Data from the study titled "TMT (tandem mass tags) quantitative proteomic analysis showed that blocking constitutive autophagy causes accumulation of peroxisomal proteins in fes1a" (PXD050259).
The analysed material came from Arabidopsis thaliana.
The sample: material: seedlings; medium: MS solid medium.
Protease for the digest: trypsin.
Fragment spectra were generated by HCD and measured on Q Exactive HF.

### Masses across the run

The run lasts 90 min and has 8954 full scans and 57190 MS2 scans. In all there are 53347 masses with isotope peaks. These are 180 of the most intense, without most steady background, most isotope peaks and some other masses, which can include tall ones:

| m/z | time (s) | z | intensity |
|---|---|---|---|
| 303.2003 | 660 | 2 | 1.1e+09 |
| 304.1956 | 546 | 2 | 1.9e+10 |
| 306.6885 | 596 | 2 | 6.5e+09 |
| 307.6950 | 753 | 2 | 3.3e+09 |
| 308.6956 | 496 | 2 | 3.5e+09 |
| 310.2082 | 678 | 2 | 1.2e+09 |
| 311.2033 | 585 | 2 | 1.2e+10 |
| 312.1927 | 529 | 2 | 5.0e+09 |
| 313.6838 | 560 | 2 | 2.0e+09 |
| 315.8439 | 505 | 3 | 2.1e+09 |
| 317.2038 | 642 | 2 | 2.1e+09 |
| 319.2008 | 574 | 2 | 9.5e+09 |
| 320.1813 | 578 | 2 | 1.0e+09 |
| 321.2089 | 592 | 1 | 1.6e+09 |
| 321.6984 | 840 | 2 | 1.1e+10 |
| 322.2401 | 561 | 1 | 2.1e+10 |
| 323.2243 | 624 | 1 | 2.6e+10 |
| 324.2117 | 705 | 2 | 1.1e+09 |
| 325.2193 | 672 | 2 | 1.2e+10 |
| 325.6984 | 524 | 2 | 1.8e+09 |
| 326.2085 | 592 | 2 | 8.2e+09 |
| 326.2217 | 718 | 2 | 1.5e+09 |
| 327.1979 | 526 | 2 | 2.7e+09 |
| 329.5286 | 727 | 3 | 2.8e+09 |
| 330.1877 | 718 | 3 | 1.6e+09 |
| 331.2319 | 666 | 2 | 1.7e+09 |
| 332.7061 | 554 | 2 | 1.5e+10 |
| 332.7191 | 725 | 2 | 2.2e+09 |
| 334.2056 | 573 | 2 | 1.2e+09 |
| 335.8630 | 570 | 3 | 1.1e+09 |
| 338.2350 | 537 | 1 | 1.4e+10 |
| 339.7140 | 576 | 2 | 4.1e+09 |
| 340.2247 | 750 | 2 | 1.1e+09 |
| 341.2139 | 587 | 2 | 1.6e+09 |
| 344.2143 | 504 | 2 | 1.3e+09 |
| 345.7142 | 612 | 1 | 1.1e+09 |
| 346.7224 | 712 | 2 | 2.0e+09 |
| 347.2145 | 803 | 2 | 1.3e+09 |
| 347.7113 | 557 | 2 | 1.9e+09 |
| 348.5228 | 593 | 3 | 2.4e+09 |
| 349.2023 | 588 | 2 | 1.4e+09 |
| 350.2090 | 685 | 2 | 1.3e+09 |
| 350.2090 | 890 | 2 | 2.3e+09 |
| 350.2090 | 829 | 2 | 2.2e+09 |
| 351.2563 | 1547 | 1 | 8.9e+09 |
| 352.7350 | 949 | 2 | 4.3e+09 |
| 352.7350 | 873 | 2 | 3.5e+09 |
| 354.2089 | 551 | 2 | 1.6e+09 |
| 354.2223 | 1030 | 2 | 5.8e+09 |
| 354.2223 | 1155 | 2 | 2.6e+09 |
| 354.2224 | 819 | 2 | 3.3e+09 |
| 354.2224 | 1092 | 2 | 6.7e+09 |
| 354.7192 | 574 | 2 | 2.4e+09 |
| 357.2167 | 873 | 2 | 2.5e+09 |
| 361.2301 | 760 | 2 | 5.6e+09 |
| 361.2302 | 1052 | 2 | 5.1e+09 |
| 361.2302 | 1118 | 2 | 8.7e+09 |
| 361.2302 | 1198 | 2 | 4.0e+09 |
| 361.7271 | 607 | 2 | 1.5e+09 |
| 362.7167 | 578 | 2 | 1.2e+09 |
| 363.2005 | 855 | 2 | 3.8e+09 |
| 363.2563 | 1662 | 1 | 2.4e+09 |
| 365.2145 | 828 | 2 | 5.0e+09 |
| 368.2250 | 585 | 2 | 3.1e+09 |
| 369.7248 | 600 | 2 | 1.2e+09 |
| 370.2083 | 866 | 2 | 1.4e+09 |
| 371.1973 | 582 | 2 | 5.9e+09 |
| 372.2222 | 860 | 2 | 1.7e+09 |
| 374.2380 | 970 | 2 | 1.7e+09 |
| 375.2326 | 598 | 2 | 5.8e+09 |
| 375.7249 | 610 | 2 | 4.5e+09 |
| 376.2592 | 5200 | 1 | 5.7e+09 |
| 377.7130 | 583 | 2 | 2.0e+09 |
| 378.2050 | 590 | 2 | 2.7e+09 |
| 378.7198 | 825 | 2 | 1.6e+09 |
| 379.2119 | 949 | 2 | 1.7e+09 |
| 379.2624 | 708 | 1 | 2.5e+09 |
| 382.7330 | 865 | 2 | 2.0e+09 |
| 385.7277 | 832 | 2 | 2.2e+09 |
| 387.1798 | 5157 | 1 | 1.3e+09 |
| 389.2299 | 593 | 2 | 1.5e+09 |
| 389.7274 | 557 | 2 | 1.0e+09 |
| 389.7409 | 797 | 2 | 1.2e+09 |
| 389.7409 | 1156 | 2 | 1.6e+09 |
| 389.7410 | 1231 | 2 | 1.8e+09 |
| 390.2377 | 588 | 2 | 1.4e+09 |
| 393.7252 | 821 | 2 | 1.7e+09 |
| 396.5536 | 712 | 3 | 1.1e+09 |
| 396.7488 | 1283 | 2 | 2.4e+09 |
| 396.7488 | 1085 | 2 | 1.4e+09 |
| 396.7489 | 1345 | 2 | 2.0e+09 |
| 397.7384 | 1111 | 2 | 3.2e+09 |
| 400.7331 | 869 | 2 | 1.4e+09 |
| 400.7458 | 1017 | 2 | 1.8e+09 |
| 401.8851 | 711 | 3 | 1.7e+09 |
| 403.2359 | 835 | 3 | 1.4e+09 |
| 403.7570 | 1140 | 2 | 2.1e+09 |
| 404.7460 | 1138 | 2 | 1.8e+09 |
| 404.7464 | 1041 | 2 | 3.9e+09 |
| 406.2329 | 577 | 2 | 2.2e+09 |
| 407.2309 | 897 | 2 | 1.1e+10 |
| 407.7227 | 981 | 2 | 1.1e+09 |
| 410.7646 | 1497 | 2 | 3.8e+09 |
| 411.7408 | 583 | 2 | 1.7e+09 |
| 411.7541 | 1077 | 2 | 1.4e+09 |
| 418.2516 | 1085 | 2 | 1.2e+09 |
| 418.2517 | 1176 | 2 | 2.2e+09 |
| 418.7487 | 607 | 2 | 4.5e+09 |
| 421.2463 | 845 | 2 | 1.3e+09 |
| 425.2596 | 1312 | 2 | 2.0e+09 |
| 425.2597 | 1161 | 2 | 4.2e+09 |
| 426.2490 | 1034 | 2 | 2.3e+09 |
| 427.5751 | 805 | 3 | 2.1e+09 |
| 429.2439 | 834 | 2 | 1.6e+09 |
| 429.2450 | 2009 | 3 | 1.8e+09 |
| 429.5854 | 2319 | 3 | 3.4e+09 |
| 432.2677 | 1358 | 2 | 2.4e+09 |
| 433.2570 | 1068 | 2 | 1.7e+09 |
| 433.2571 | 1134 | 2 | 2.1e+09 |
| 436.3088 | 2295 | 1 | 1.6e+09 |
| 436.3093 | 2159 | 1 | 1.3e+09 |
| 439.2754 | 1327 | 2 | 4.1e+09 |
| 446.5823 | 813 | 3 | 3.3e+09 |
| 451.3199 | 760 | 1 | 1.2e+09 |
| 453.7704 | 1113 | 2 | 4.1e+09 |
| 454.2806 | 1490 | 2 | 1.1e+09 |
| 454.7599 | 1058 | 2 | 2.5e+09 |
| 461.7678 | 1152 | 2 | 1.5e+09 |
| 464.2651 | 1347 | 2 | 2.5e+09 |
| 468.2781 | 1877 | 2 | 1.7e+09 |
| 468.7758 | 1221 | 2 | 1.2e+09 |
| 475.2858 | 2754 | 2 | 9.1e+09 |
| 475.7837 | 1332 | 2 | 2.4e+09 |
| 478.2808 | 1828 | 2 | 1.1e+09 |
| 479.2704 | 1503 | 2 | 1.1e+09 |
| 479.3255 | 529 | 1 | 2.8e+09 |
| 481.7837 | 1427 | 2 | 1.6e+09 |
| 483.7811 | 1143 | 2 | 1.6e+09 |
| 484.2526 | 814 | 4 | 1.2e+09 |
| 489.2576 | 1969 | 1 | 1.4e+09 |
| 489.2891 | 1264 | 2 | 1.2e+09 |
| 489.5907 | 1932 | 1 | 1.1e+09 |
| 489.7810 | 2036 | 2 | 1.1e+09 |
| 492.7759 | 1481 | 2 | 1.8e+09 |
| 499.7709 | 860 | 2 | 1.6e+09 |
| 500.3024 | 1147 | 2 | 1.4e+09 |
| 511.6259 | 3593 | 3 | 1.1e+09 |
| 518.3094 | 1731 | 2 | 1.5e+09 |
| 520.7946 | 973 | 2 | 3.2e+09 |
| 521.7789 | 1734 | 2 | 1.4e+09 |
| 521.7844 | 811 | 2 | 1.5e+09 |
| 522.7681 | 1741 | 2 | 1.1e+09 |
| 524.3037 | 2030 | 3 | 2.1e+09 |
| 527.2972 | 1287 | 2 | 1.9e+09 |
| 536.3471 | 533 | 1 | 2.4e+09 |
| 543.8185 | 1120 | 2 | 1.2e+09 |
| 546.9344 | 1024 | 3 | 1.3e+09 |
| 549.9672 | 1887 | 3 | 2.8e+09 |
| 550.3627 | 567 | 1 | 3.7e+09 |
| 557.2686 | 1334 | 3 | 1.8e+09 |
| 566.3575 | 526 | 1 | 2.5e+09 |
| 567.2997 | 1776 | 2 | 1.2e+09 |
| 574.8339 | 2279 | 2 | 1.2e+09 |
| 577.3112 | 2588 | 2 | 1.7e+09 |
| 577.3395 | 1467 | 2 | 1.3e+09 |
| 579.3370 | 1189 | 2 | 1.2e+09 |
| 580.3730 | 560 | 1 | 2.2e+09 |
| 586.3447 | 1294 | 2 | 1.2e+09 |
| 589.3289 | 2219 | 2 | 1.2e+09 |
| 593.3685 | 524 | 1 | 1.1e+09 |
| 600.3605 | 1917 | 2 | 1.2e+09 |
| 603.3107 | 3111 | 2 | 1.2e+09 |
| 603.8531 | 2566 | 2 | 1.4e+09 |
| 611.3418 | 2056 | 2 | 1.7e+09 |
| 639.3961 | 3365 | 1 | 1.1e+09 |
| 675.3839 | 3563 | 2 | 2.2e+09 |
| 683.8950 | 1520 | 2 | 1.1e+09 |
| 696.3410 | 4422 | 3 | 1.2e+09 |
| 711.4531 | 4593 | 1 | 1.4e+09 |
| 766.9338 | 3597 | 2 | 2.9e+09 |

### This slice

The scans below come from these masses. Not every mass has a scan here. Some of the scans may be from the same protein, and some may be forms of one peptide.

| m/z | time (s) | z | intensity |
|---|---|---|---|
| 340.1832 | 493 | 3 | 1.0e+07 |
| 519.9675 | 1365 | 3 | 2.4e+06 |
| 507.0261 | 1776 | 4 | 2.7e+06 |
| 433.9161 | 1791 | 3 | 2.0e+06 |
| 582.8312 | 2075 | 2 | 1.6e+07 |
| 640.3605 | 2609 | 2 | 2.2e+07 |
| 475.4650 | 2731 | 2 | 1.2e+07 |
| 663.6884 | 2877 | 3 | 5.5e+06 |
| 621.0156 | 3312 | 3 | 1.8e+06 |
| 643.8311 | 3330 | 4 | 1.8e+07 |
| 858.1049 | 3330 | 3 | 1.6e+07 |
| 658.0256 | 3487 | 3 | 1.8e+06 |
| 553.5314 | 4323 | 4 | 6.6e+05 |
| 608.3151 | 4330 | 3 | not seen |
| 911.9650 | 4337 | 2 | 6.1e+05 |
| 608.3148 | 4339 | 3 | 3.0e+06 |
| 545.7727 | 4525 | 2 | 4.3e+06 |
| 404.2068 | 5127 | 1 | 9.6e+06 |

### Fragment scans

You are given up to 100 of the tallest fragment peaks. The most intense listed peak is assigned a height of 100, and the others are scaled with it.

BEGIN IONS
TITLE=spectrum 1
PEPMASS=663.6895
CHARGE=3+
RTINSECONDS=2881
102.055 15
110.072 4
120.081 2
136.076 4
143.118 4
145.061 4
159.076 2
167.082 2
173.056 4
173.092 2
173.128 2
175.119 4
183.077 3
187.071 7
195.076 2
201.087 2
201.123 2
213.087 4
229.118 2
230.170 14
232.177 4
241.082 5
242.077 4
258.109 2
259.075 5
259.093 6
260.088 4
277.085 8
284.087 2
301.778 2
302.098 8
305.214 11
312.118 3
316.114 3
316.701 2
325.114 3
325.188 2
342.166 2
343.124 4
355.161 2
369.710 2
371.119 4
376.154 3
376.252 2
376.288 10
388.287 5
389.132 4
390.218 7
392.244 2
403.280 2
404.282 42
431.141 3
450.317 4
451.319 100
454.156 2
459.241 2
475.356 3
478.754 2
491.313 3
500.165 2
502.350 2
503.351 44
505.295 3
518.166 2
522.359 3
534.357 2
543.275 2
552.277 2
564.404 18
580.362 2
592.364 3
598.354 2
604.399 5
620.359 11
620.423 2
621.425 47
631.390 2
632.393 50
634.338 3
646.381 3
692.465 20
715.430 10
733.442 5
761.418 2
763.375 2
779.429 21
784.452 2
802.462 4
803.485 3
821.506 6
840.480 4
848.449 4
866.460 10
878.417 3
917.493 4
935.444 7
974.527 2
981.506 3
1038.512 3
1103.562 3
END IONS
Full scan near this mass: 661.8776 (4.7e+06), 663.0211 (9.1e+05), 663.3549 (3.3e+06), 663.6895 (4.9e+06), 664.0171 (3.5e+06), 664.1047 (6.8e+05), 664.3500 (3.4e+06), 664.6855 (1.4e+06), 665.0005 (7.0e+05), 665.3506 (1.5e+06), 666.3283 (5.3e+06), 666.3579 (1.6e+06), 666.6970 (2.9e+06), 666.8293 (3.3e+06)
Peaks accounted for:
- 451.319: y1
- 564.404: y2
- 621.425: y3
- 692.465: y4
- 821.506: y5
- 404.282: b1
- 503.351: b2
- 632.393: b3
- 779.429: b4
- 866.460: b5
- 1038.512: b7
- 715.430: b4-CH4SO
- 761.418: b4-H2O
- 802.462: b5-CH4SO
- 848.449: b5-H2O
- 917.493: b6-CH4SO
- 376.288: a1
- 475.356: a2
- 604.399: a3
- 145.061: int(N[+0.9840]G-CO)
- 159.076: int(GE-CO)
- 173.056: int(N[+0.9840]G)
- 173.092: int(EA-CO)
- 183.077: int(EA-H2O)
- 187.071: int(GE)
- 201.087: int(EA)
- 201.123: int(VE-CO)
- 229.118: int(VE)
- 241.082: int(EE-H2O)
- 242.077: int(SN[+0.9840]G-H2O)
- 258.109: int(EAG)
- 259.075: int(EM[+15.9949]-H2O)
- 259.093: int(EE)
- 260.088: int(SN[+0.9840]G)
- 277.085: int(EM[+15.9949])
- 284.087: int(N[+0.9840]GE-H2O)
- 302.098: int(N[+0.9840]GE)
- 316.114: int(GEE)
- 376.154: int(VEM[+15.9949])
- 389.132: int(SN[+0.9840]GE)
- 431.141: int(N[+0.9840]GEE)
- 102.055: imm. E
- 305.214: tag ion
Best hit: [+304.2071]-VVEM[+15.9949]SN[+0.9840]GEEAGIK[+304.2071] picked at isotope +1
Certainty: probable, 90%
Protein: hypothetical protein (AT9943_LOCUS20588, A0A7G2FDU6)

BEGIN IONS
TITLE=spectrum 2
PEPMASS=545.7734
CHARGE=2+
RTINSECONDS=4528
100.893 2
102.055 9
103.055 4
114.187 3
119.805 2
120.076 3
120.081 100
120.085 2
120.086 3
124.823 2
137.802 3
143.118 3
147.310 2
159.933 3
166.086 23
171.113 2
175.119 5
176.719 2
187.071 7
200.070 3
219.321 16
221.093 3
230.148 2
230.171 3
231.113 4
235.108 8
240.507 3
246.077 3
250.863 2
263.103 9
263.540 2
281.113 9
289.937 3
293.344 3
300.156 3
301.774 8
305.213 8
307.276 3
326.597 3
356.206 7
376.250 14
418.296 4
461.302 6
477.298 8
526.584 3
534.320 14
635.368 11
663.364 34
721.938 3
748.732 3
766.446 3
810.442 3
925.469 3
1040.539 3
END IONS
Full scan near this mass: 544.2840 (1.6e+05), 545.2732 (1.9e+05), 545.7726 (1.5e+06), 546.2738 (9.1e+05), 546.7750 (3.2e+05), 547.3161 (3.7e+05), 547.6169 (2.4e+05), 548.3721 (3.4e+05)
Peaks accounted for:
- 166.086: y1
- 281.113: y2
- 376.250: b1
- 477.298: b2
- 534.320: b3
- 663.364: b4
- 263.103: y2-H2O
- 635.368: a4
- 187.071: int(GE)
- 102.055: imm. E
- 120.081: imm. F
- 305.213: tag ion
Best hit: [+304.2071]-ATGEFDF
Certainty: secure, 99%
Protein: Uncharacterized protein (At1g07470, A0A654E8U8)

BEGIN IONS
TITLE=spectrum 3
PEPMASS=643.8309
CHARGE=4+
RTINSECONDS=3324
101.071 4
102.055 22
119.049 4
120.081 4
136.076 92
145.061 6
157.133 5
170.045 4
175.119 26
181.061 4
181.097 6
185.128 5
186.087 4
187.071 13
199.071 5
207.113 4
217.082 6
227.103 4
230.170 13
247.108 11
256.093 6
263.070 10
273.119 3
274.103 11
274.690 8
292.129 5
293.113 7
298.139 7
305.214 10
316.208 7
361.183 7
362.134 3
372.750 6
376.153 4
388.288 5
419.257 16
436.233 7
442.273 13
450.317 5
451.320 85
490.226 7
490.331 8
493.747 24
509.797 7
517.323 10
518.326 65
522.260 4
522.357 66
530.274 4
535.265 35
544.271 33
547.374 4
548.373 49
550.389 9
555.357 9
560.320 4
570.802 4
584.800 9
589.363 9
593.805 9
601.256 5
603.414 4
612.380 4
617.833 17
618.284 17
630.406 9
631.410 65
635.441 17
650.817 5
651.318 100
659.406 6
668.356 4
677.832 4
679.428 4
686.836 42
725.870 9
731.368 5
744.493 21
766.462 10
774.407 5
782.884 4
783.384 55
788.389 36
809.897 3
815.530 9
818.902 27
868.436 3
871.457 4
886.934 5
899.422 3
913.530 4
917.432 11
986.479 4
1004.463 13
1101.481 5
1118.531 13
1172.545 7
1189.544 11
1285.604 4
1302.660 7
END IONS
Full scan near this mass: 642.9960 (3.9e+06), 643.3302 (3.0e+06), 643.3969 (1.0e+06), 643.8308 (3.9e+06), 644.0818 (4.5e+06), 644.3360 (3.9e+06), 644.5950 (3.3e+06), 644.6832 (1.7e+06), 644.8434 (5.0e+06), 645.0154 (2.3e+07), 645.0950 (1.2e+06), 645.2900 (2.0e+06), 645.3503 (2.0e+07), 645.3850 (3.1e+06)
Peaks accounted for:
- 451.320: y1
- 522.357: y2
- 635.441: y3
- 442.273: b1
- 555.357: b2
- 612.380: b3
- 871.457: b6
- 436.233: b6++
- 986.479: b7
- 493.747: b7++
- 544.271: b8++
- 593.805: b9++
- 651.318: b10++
- 686.836: b11++
- 535.265: b8-H2O++
- 584.800: b9-H2O++
- 677.832: b11-H2O++
- 256.093: int(ESG-H2O)
- 274.103: int(ESG)
- 102.055: imm. E
- 136.076: imm. Y
- 305.214: tag ion
Best hit: [+304.2071]-HLGGSDDTVDAYESGELAK[+304.2071]
Certainty: secure, 99%
Protein: Glutaredoxin-C4 (GRXC4, Q8LFQ6)

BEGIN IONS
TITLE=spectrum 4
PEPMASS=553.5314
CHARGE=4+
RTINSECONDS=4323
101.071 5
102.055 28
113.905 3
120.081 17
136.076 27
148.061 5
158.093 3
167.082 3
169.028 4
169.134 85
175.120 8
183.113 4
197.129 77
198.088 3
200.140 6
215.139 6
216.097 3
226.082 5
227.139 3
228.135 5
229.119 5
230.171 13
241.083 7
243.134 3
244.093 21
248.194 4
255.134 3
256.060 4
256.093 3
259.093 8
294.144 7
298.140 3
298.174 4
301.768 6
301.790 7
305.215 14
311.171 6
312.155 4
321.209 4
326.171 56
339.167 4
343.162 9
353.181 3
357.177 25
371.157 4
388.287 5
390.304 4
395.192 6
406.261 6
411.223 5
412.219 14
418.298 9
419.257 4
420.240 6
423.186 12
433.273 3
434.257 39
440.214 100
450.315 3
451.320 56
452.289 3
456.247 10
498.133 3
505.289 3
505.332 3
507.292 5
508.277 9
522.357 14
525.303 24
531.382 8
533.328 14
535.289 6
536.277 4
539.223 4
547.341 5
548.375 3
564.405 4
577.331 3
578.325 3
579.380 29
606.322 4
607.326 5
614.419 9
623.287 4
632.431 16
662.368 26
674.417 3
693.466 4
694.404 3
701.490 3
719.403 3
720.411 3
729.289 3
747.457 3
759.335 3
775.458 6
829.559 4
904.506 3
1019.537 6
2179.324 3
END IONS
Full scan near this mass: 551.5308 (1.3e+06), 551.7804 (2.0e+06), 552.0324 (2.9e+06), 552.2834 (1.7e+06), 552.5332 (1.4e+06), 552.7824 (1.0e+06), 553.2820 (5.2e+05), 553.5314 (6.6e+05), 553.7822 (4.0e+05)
Peaks accounted for: none
Best hit: unidentified

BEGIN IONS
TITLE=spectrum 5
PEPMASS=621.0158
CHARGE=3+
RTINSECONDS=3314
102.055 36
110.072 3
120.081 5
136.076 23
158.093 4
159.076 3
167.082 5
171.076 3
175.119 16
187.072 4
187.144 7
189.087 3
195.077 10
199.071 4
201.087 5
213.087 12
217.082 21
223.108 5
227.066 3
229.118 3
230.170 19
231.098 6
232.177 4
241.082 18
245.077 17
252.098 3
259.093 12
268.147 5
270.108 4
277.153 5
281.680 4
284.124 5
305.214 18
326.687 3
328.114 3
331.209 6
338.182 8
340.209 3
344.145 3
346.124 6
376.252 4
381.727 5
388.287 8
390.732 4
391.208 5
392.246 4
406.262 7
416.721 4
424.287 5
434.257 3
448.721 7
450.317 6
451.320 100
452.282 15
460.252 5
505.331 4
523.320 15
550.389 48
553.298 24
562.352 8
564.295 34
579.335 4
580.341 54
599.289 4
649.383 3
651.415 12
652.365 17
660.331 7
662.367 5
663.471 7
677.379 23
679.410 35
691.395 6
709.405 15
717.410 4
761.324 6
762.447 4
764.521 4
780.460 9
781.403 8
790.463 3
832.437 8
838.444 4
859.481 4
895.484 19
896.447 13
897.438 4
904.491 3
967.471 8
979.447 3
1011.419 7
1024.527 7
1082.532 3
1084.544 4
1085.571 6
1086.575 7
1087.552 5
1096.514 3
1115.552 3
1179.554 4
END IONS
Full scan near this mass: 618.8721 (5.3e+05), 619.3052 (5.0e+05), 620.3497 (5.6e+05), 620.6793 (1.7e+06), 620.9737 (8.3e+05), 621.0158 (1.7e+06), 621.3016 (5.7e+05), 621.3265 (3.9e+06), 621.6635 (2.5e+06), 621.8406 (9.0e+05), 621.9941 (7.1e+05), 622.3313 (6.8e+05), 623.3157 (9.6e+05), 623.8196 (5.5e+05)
Peaks accounted for:
- 451.320: y1
- 550.389: y2
- 663.471: y3
- 764.521: y4
- 406.262: b1
- 553.298: b2
- 652.365: b3
- 781.403: b4
- 967.471: b6
- 1096.514: b7
- 717.410: b4-CH4SO
- 832.437: b5-CH4SO
- 1179.554: b8-H2O
- 344.145: int(VED)
- 102.055: imm. E
- 305.214: tag ion
Best hit: [+304.2071]-TM[+15.9949]VEDAETIVK[+304.2071] picked at isotope +1
Certainty: secure, 99%
Protein: hypothetical protein (AT9943_LOCUS20588, A0A7G2FDU6)

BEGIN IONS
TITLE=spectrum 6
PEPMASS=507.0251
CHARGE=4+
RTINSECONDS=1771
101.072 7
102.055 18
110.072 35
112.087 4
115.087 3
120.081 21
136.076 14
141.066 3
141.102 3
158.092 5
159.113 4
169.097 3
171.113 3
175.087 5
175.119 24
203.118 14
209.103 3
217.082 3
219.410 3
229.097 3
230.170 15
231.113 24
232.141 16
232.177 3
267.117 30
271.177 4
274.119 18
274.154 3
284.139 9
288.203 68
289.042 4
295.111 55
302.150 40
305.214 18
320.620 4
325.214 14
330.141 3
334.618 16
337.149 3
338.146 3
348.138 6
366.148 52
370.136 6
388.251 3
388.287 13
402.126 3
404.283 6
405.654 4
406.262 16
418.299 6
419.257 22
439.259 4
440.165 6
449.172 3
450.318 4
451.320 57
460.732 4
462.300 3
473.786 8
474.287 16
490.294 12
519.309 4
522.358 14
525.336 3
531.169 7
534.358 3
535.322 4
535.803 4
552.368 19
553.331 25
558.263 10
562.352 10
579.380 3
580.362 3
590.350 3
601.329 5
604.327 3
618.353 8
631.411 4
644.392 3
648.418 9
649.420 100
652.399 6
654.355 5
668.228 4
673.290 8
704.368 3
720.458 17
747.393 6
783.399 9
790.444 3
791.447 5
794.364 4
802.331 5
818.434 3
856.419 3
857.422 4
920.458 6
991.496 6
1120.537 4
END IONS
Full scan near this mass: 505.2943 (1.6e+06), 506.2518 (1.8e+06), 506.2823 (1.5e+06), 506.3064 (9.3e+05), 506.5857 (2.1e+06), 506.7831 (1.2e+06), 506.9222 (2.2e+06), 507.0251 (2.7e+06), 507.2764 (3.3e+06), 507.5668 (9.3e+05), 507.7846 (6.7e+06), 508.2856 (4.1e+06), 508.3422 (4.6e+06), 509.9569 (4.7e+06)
Peaks accounted for:
- 175.119: y1
- 288.203: y2
- 601.329: y5
- 535.803: y9++
- 604.327: y10++
- 704.368: y12++
- 419.257: b1
- 490.294: b2
- 618.353: b3
- 747.393: b4
- 818.434: b5
- 158.092: y1-NH3
- 271.177: y2-NH3
- 462.300: a2
- 101.072: imm. Q
- 102.055: imm. E
- 110.072: imm. H
- 112.087: imm. R-NH3
- 305.214: tag ion
Best hit: [+304.2071]-NAQEAHEAIRPTDIR
Certainty: secure, 99%
Protein: DNA topoisomerase (At4g31210, F4JRX3)

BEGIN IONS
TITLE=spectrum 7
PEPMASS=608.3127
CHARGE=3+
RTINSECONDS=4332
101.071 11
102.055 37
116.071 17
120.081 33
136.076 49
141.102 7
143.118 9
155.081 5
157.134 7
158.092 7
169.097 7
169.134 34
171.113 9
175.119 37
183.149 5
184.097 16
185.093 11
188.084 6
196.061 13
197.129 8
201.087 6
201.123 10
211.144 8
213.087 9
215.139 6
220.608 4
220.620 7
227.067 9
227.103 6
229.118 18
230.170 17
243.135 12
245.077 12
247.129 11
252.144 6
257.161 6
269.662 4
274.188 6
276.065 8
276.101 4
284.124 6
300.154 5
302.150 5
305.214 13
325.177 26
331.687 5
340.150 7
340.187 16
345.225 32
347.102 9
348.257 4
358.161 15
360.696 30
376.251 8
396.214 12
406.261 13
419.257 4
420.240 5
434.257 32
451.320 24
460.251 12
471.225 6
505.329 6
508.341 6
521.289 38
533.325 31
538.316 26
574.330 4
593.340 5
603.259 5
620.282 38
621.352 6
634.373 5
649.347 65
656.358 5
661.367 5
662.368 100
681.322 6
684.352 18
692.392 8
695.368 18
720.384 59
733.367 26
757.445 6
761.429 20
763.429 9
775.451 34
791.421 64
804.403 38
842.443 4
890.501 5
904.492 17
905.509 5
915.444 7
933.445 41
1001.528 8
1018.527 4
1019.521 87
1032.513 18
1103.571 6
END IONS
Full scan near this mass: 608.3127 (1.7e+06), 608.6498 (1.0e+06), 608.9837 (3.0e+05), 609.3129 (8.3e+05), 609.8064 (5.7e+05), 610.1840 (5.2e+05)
Peaks accounted for:
- 175.119: y1
- 274.188: y2
- 345.225: y3
- 460.251: y4
- 620.282: y5
- 733.367: y6
- 804.403: y7
- 933.445: y8
- 1032.513: y9
- 406.261: b1
- 521.289: b2
- 649.347: b3
- 720.384: b4
- 791.421: b5
- 158.092: y1-NH3
- 257.161: y2-NH3
- 603.259: y5-NH3
- 1001.528: b7-H2O
- 621.352: a3
- 692.392: a4
- 763.429: a5
- 300.154: int(AVE)
- 347.102: int(C[+57.0215]DA)
- 101.071: imm. Q
- 102.055: imm. E
- 305.214: tag ion
Best hit: [+304.2071]-TDQAAVEAIC[+57.0215]DAVR
Certainty: secure, 99%
Protein: hypothetical protein (AT9943_LOCUS20588, A0A7G2FDU6)

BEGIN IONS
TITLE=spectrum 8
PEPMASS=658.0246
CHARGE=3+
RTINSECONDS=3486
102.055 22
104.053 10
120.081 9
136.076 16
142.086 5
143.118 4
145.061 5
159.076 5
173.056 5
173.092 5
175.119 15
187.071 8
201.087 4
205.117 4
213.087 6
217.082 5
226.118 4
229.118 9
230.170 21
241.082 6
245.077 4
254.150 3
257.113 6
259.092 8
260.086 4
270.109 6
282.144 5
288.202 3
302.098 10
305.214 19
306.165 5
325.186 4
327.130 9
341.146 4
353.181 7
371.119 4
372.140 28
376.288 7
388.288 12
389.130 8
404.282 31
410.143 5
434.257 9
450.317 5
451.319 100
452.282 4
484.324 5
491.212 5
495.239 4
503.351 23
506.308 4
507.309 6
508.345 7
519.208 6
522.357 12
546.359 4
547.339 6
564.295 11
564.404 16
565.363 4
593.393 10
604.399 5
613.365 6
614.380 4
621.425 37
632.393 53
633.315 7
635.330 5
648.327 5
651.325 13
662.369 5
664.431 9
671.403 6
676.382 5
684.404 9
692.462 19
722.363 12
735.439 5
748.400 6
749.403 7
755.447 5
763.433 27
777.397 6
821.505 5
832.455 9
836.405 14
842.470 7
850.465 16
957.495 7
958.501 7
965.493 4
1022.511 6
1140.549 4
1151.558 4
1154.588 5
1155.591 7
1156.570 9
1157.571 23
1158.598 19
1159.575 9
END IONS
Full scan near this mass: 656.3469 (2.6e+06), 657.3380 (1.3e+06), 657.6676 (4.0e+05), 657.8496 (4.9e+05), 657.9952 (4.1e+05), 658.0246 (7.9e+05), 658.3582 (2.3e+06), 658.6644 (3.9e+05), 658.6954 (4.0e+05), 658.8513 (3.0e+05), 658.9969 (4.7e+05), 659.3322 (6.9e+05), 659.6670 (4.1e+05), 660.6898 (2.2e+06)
Peaks accounted for:
- 451.319: y1
- 564.404: y2
- 621.425: y3
- 692.462: y4
- 821.505: y5
- 404.282: b1
- 503.351: b2
- 632.393: b3
- 763.433: b4
- 850.465: b5
- 965.493: b6
- 1022.511: b7
- 1151.558: b8
- 614.380: b3-H2O
- 832.455: b5-H2O
- 376.288: a1
- 604.399: a3
- 735.439: a4
- 260.086: int(SN[+0.9840]G)
- 302.098: int(N[+0.9840]GE)
- 389.130: int(SN[+0.9840]GE)
- 102.055: imm. E
- 104.053: imm. M
- 305.214: tag ion
Best hit: [+304.2071]-VVEMSN[+0.9840]GEEAGIK[+304.2071]
Certainty: secure, 99%
Protein: hypothetical protein (AT9943_LOCUS20588, A0A7G2FDU6)

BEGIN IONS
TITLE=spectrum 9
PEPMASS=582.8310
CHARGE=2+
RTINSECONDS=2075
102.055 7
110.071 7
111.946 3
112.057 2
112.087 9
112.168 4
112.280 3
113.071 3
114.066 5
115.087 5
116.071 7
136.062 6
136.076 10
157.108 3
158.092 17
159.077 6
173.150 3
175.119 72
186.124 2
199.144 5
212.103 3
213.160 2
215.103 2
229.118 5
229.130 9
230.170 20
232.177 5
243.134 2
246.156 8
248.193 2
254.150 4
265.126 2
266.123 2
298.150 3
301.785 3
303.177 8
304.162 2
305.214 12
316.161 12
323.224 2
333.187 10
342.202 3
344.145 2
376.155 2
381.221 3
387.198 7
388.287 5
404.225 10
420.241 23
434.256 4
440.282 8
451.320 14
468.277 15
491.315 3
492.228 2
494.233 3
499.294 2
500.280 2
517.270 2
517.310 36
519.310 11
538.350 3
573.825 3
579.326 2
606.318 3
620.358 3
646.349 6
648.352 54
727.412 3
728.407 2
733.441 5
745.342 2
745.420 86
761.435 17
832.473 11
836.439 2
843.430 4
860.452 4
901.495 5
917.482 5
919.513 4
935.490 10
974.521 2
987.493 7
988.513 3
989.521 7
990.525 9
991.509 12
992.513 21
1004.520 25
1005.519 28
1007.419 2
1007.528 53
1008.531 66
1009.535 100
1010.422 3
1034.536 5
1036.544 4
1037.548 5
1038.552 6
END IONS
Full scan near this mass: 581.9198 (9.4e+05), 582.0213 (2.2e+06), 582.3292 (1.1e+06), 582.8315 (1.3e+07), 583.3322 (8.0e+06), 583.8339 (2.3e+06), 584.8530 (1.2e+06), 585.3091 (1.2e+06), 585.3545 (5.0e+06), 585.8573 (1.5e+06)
Peaks accounted for:
- 175.119: y1
- 246.156: y2
- 333.187: y3
- 404.225: y4
- 517.310: y5
- 646.349: y6
- 745.420: y7
- 420.241: b1
- 519.310: b2
- 648.352: b3
- 761.435: b4
- 832.473: b5
- 919.513: b6
- 157.108: y1-H2O
- 158.092: y1-NH3
- 229.130: y2-NH3
- 316.161: y3-NH3
- 387.198: y4-NH3
- 499.294: y5-H2O
- 500.280: y5-NH3
- 727.412: y7-H2O
- 901.495: b6-H2O
- 491.315: a2
- 620.358: a3
- 733.441: a4
- 573.825: precursor-H2O++
- 159.077: int(AS)
- 229.118: int(VE)
- 243.134: int(EI)
- 342.202: int(VEI)
- 102.055: imm. E
- 112.087: imm. R-NH3
- 305.214: tag ion
Best hit: [+304.2071]-DVEIASAR
Certainty: secure, 99%
Protein: hypothetical protein (AT9943_LOCUS20588, A0A7G2FDU6)

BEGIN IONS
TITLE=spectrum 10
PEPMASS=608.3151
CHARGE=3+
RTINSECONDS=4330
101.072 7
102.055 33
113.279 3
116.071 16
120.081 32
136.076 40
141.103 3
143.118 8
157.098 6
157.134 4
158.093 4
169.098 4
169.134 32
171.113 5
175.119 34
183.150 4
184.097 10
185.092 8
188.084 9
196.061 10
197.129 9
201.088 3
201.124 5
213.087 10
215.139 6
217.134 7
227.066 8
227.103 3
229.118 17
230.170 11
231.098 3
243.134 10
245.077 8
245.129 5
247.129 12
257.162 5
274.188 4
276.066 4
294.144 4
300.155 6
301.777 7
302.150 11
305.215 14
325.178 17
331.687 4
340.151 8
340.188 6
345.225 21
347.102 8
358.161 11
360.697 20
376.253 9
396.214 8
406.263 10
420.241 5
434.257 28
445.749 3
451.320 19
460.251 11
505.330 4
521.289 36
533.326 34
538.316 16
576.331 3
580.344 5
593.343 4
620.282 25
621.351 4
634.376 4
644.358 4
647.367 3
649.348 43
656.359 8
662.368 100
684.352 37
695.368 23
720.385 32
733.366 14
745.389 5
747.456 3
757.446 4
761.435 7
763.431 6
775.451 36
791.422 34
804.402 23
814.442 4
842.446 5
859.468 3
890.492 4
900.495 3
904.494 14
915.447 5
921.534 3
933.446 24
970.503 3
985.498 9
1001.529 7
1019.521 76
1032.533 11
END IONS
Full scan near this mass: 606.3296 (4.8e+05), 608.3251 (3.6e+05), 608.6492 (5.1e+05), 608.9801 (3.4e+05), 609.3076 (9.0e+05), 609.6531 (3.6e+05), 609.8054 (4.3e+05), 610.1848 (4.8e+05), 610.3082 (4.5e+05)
Same precursor as scan 7 and at about the same time. The peaks in common include that scan's y1, y2, y3, y4, y5, y6, y7 and y8.
Peaks accounted for:
- 175.119: y1
- 274.188: y2
- 345.225: y3
- 460.251: y4
- 620.282: y5
- 733.366: y6
- 804.402: y7
- 933.446: y8
- 406.263: b1
- 521.289: b2
- 649.348: b3
- 720.385: b4
- 791.422: b5
- 890.492: b6
- 158.093: y1-NH3
- 257.162: y2-NH3
- 1001.529: b7-H2O
- 621.351: a3
- 763.431: a5
- 300.155: int(AVE)
- 347.102: int(C[+57.0215]DA)
- 101.072: imm. Q
- 102.055: imm. E
- 305.215: tag ion
Best hit: [+304.2071]-TDQAAVEAIC[+57.0215]DAVR
Certainty: secure, 99%
Protein: hypothetical protein (AT9943_LOCUS20588, A0A7G2FDU6)

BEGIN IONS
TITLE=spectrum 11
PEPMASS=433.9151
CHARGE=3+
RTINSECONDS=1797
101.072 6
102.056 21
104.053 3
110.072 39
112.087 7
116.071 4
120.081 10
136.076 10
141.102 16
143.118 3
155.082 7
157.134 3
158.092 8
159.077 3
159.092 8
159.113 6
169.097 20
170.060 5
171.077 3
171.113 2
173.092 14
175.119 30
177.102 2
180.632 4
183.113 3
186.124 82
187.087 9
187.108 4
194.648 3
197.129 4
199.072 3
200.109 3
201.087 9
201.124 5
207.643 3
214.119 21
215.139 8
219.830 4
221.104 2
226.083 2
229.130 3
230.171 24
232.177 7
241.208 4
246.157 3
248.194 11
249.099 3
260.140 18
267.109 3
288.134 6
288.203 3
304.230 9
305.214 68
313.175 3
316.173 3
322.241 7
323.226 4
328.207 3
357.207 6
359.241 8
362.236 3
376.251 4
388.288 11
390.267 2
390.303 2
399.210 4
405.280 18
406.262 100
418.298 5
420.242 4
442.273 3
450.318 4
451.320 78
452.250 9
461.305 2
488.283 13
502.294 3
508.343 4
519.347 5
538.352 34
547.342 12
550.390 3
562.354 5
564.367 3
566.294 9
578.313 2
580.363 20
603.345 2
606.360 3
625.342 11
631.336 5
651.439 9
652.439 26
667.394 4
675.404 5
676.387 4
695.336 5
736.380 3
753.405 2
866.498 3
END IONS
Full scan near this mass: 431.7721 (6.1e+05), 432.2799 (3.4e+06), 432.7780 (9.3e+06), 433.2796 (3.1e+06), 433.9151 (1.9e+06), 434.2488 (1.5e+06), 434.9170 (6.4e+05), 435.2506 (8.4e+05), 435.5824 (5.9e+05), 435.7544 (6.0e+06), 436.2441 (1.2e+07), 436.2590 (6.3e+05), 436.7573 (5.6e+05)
Peaks accounted for:
- 175.119: y1
- 246.157: y2
- 359.241: y3
- 488.283: y4
- 625.342: y5
- 313.175: y5++
- 753.405: y6
- 547.342: b2
- 675.404: b3
- 158.092: y1-NH3
- 229.130: y2-NH3
- 736.380: y6-NH3
- 406.262: a1
- 519.347: a2
- 101.072: imm. Q
- 102.056: imm. E
- 110.072: imm. H
- 112.087: imm. R-NH3
- 305.214: tag ion
Best hit: [+304.2071]-ELQHEIAR
Certainty: probable, 90%
Protein: Protein NLP2 (NLP2, Q7X9B9)

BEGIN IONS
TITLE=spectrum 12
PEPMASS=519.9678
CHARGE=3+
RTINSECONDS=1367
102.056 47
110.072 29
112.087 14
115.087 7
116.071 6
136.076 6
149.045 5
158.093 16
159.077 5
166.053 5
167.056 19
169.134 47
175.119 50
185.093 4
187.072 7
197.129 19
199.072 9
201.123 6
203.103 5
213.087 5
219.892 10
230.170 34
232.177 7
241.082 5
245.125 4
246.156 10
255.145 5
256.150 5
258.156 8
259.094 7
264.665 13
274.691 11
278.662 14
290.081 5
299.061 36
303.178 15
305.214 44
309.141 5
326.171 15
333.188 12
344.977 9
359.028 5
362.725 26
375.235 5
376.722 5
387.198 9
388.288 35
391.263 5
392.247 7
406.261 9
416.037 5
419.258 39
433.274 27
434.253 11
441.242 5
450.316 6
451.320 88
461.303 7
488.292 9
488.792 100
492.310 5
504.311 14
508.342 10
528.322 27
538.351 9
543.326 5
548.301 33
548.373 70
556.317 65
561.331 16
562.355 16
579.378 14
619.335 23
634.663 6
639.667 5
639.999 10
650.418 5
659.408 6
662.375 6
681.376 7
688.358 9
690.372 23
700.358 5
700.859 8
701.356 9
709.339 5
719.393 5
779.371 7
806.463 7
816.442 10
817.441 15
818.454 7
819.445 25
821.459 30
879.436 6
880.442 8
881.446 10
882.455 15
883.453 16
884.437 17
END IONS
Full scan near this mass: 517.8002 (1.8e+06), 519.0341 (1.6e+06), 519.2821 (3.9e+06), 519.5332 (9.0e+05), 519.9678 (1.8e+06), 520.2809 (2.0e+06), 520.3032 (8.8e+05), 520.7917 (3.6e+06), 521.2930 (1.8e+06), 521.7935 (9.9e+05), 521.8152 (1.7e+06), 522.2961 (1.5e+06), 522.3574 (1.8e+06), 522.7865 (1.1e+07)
Peaks accounted for:
- 451.320: y1
- 548.373: y2
- 274.691: y2++
- 806.463: y4
- 419.258: b1
- 556.317: b2
- 278.662: b2++
- 376.722: b4++
- 441.242: b5++
- 659.408: y3-H2O
- 391.263: a1
- 528.322: a2
- 326.171: int(PVE)
- 102.056: imm. E
- 110.072: imm. H
- 305.214: tag ion
Best hit: [+304.2071]-NHPVEEPK[+304.2071]
Certainty: secure, 98%
Protein: DNA topoisomerase (At4g31210, F4JRX3)

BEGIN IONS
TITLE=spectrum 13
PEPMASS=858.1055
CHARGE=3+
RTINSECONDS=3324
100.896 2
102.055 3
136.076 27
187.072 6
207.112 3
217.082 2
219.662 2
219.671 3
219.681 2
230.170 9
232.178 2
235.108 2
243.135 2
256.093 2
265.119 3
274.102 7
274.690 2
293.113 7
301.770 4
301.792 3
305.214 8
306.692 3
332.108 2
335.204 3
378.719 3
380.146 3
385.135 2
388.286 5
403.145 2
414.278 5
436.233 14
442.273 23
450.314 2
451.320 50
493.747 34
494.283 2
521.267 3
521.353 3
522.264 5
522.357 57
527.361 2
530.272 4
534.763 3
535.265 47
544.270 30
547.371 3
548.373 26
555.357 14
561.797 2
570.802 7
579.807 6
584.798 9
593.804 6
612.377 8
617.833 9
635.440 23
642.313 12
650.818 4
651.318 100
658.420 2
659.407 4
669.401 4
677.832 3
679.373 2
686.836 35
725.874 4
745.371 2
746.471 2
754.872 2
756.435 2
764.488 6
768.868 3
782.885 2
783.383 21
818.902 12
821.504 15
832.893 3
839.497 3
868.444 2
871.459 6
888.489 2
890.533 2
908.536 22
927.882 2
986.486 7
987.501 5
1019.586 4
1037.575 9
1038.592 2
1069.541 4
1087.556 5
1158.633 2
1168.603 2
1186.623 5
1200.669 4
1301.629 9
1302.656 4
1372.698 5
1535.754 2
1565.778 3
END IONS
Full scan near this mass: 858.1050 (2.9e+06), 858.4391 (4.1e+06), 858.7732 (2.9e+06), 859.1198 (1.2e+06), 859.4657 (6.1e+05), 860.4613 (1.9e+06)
Same neutral mass as scan 3, in a different charge state and at about the same time. Recurring here: scan 3's b7++, b8++, b9++, b10++, b11++, y1, y2 and y3.
Peaks accounted for:
- 451.320: y1
- 522.357: y2
- 635.440: y3
- 764.488: y4
- 821.504: y5
- 908.536: y6
- 1037.575: y7
- 442.273: b1
- 555.357: b2
- 612.377: b3
- 306.692: b3++
- 669.401: b4
- 335.204: b4++
- 756.435: b5
- 378.719: b5++
- 871.459: b6
- 436.233: b6++
- 986.486: b7
- 493.747: b7++
- 544.270: b8++
- 593.804: b9++
- 1301.629: b10
- 651.318: b10++
- 686.836: b11++
- 832.893: b13++
- 746.471: y4-H2O
- 890.533: y6-H2O
- 535.265: b8-H2O++
- 584.798: b9-H2O++
- 642.313: b10-H2O++
- 677.832: b11-H2O++
- 414.278: a1
- 527.361: a2
- 187.072: int(DA)
- 207.112: int(AY-CO)
- 217.082: int(DT)
- 235.108: int(AY)
- 243.135: int(EL)
- 256.093: int(ESG-H2O)
- 265.119: int(YE-CO)
- 274.102: int(ESG)
- 293.113: int(YE)
- 332.108: int(DDT)
- 380.146: int(YES)
- 403.145: int(ESGE)
- 102.055: imm. E
- 136.076: imm. Y
- 305.214: tag ion
Best hit: [+304.2071]-HLGGSDDTVDAYESGELAK[+304.2071]
Certainty: secure, 99%
Protein: Glutaredoxin-C4 (GRXC4, Q8LFQ6)

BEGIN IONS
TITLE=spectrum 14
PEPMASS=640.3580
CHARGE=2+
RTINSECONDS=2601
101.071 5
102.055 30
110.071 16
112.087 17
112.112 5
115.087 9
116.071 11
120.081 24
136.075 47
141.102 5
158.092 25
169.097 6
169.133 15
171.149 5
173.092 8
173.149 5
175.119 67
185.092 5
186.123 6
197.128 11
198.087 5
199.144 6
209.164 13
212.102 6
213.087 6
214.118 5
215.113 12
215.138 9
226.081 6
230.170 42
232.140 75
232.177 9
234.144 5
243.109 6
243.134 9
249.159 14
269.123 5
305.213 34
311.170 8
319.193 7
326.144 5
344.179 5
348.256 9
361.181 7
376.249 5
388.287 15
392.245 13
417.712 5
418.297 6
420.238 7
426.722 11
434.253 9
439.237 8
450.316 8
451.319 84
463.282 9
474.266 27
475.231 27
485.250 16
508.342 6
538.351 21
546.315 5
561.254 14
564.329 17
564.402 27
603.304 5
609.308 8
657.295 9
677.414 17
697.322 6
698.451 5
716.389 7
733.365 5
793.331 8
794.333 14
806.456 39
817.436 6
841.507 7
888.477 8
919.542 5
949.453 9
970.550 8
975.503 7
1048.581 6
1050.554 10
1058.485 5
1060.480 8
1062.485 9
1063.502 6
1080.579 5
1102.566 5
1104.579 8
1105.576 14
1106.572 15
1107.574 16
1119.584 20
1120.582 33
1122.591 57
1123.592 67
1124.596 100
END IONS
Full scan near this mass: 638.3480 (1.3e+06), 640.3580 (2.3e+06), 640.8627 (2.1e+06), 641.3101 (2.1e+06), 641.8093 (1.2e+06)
Peaks accounted for:
- 175.119: y1
- 232.140: y2
- 361.181: y3
- 474.266: y4
- 603.304: y5
- 716.389: y6
- 817.436: y7
- 888.477: y8
- 392.245: b1
- 463.282: b2
- 564.329: b3
- 677.414: b4
- 806.456: b5
- 919.542: b6
- 1048.581: b7
- 158.092: y1-NH3
- 215.113: y2-NH3
- 546.315: b3-H2O
- 344.179: int(TLE)
- 102.055: imm. E
- 112.087: imm. R-NH3
- 305.213: tag ion
Best hit: [+304.2071]-SATLEIEGR
Certainty: probable, 90%
Protein: hypothetical protein (AT9943_LOCUS20588, A0A7G2FDU6)

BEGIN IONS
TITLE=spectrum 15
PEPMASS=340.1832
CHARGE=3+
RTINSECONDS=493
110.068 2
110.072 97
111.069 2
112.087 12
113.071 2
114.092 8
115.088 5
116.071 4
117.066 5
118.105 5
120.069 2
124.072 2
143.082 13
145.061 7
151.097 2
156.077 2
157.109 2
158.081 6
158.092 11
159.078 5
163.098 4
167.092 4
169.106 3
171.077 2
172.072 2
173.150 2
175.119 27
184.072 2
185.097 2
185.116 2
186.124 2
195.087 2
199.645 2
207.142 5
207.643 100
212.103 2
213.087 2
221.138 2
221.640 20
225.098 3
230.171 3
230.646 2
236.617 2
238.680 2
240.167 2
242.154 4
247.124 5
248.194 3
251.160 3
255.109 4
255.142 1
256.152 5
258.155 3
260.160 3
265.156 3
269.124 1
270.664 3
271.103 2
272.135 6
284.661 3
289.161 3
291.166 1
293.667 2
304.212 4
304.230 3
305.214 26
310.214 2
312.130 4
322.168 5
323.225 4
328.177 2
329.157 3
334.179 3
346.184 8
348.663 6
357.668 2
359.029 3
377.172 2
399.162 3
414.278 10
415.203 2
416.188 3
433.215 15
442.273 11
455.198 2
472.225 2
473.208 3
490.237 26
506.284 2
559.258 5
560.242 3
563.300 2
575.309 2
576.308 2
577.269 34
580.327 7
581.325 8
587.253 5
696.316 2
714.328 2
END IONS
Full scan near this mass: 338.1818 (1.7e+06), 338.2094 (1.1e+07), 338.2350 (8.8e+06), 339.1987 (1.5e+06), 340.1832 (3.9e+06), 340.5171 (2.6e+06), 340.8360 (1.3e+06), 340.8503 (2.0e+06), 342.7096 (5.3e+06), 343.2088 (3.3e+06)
Peaks accounted for:
- 175.119: y1
- 289.161: y2
- 346.184: y3
- 433.215: y4
- 490.237: y5
- 577.269: y6
- 442.273: b1
- 221.640: b1++
- 265.156: b2++
- 293.667: b3++
- 157.109: y1-H2O
- 158.092: y1-NH3
- 272.135: y2-NH3
- 329.157: y3-NH3
- 415.203: y4-H2O
- 416.188: y4-NH3
- 472.225: y5-H2O
- 473.208: y5-NH3
- 236.617: y5-H2O++
- 559.258: y6-H2O
- 560.242: y6-NH3
- 256.152: b2-H2O++
- 284.661: b3-H2O++
- 328.177: b4-H2O++
- 414.278: a1
- 334.179: precursor-H2O+++
- 117.066: int(SG-CO)
- 145.061: int(SG)
- 172.072: int(GN)
- 110.072: imm. H
- 112.087: imm. R-NH3
- 305.214: tag ion
Best hit: [+304.2071]-HSGSGNR
Certainty: secure, 99%
Protein: DNA topoisomerase (At4g31210, F4JRX3)

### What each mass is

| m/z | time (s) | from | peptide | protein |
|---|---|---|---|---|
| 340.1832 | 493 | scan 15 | [+304.2071]-HSGSGNR | DNA topoisomerase (F4JRX3) |
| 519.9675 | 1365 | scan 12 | [+304.2071]-NHPVEEPK[+304.2071] | DNA topoisomerase (F4JRX3) |
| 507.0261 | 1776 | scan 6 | [+304.2071]-NAQEAHEAIRPTDIR | DNA topoisomerase (F4JRX3) |
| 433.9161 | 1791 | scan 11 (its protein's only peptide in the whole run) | [+304.2071]-ELQHEIAR | NLP2 (rests on one peptide) |
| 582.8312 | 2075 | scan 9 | [+304.2071]-DVEIASAR | hypothetical protein (A0A7G2FDU6) |
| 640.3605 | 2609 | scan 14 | [+304.2071]-SATLEIEGR | hypothetical protein (A0A7G2FDU6) |
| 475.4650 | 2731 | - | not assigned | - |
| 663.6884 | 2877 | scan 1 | [+304.2071]-VVEM[+15.9949]SN[+0.9840]GEEAGIK[+304.2071] picked at isotope +1 | hypothetical protein (A0A7G2FDU6) |
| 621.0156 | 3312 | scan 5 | [+304.2071]-TM[+15.9949]VEDAETIVK[+304.2071] picked at isotope +1 | hypothetical protein (A0A7G2FDU6) |
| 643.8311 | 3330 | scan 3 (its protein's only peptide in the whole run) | [+304.2071]-HLGGSDDTVDAYESGELAK[+304.2071] | GRXC4 (rests on one peptide) |
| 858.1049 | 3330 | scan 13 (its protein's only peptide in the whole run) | [+304.2071]-HLGGSDDTVDAYESGELAK[+304.2071] | GRXC4 (rests on one peptide) |
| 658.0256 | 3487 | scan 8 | [+304.2071]-VVEMSN[+0.9840]GEEAGIK[+304.2071] | hypothetical protein (A0A7G2FDU6) |
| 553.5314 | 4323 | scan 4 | not assigned | - |
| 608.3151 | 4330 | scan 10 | [+304.2071]-TDQAAVEAIC[+57.0215]DAVR | hypothetical protein (A0A7G2FDU6) |
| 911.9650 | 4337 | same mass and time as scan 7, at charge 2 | [+304.2071]-TDQAAVEAIC[+57.0215]DAVR | hypothetical protein (A0A7G2FDU6) |
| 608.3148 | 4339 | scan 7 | [+304.2071]-TDQAAVEAIC[+57.0215]DAVR | hypothetical protein (A0A7G2FDU6) |
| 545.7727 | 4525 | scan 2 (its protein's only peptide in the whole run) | [+304.2071]-ATGEFDF | Uncharacterized protein (A0A654E8U8) (rests on one peptide) |
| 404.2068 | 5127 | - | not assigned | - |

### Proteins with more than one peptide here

- Scans 1, 5, 7, 8, 9, 10 and 14: 5 peptides of hypothetical protein (AT9943_LOCUS20588, A0A7G2FDU6). These scans cover residues 87-94, 152-162, 230-251 and 507-520 of its 843 residues.
- Scans 6, 12 and 15: 3 peptides of DNA topoisomerase (At4g31210, F4JRX3). These scans cover residues 229-235, 414-421 and 821-835 of its 1284 residues.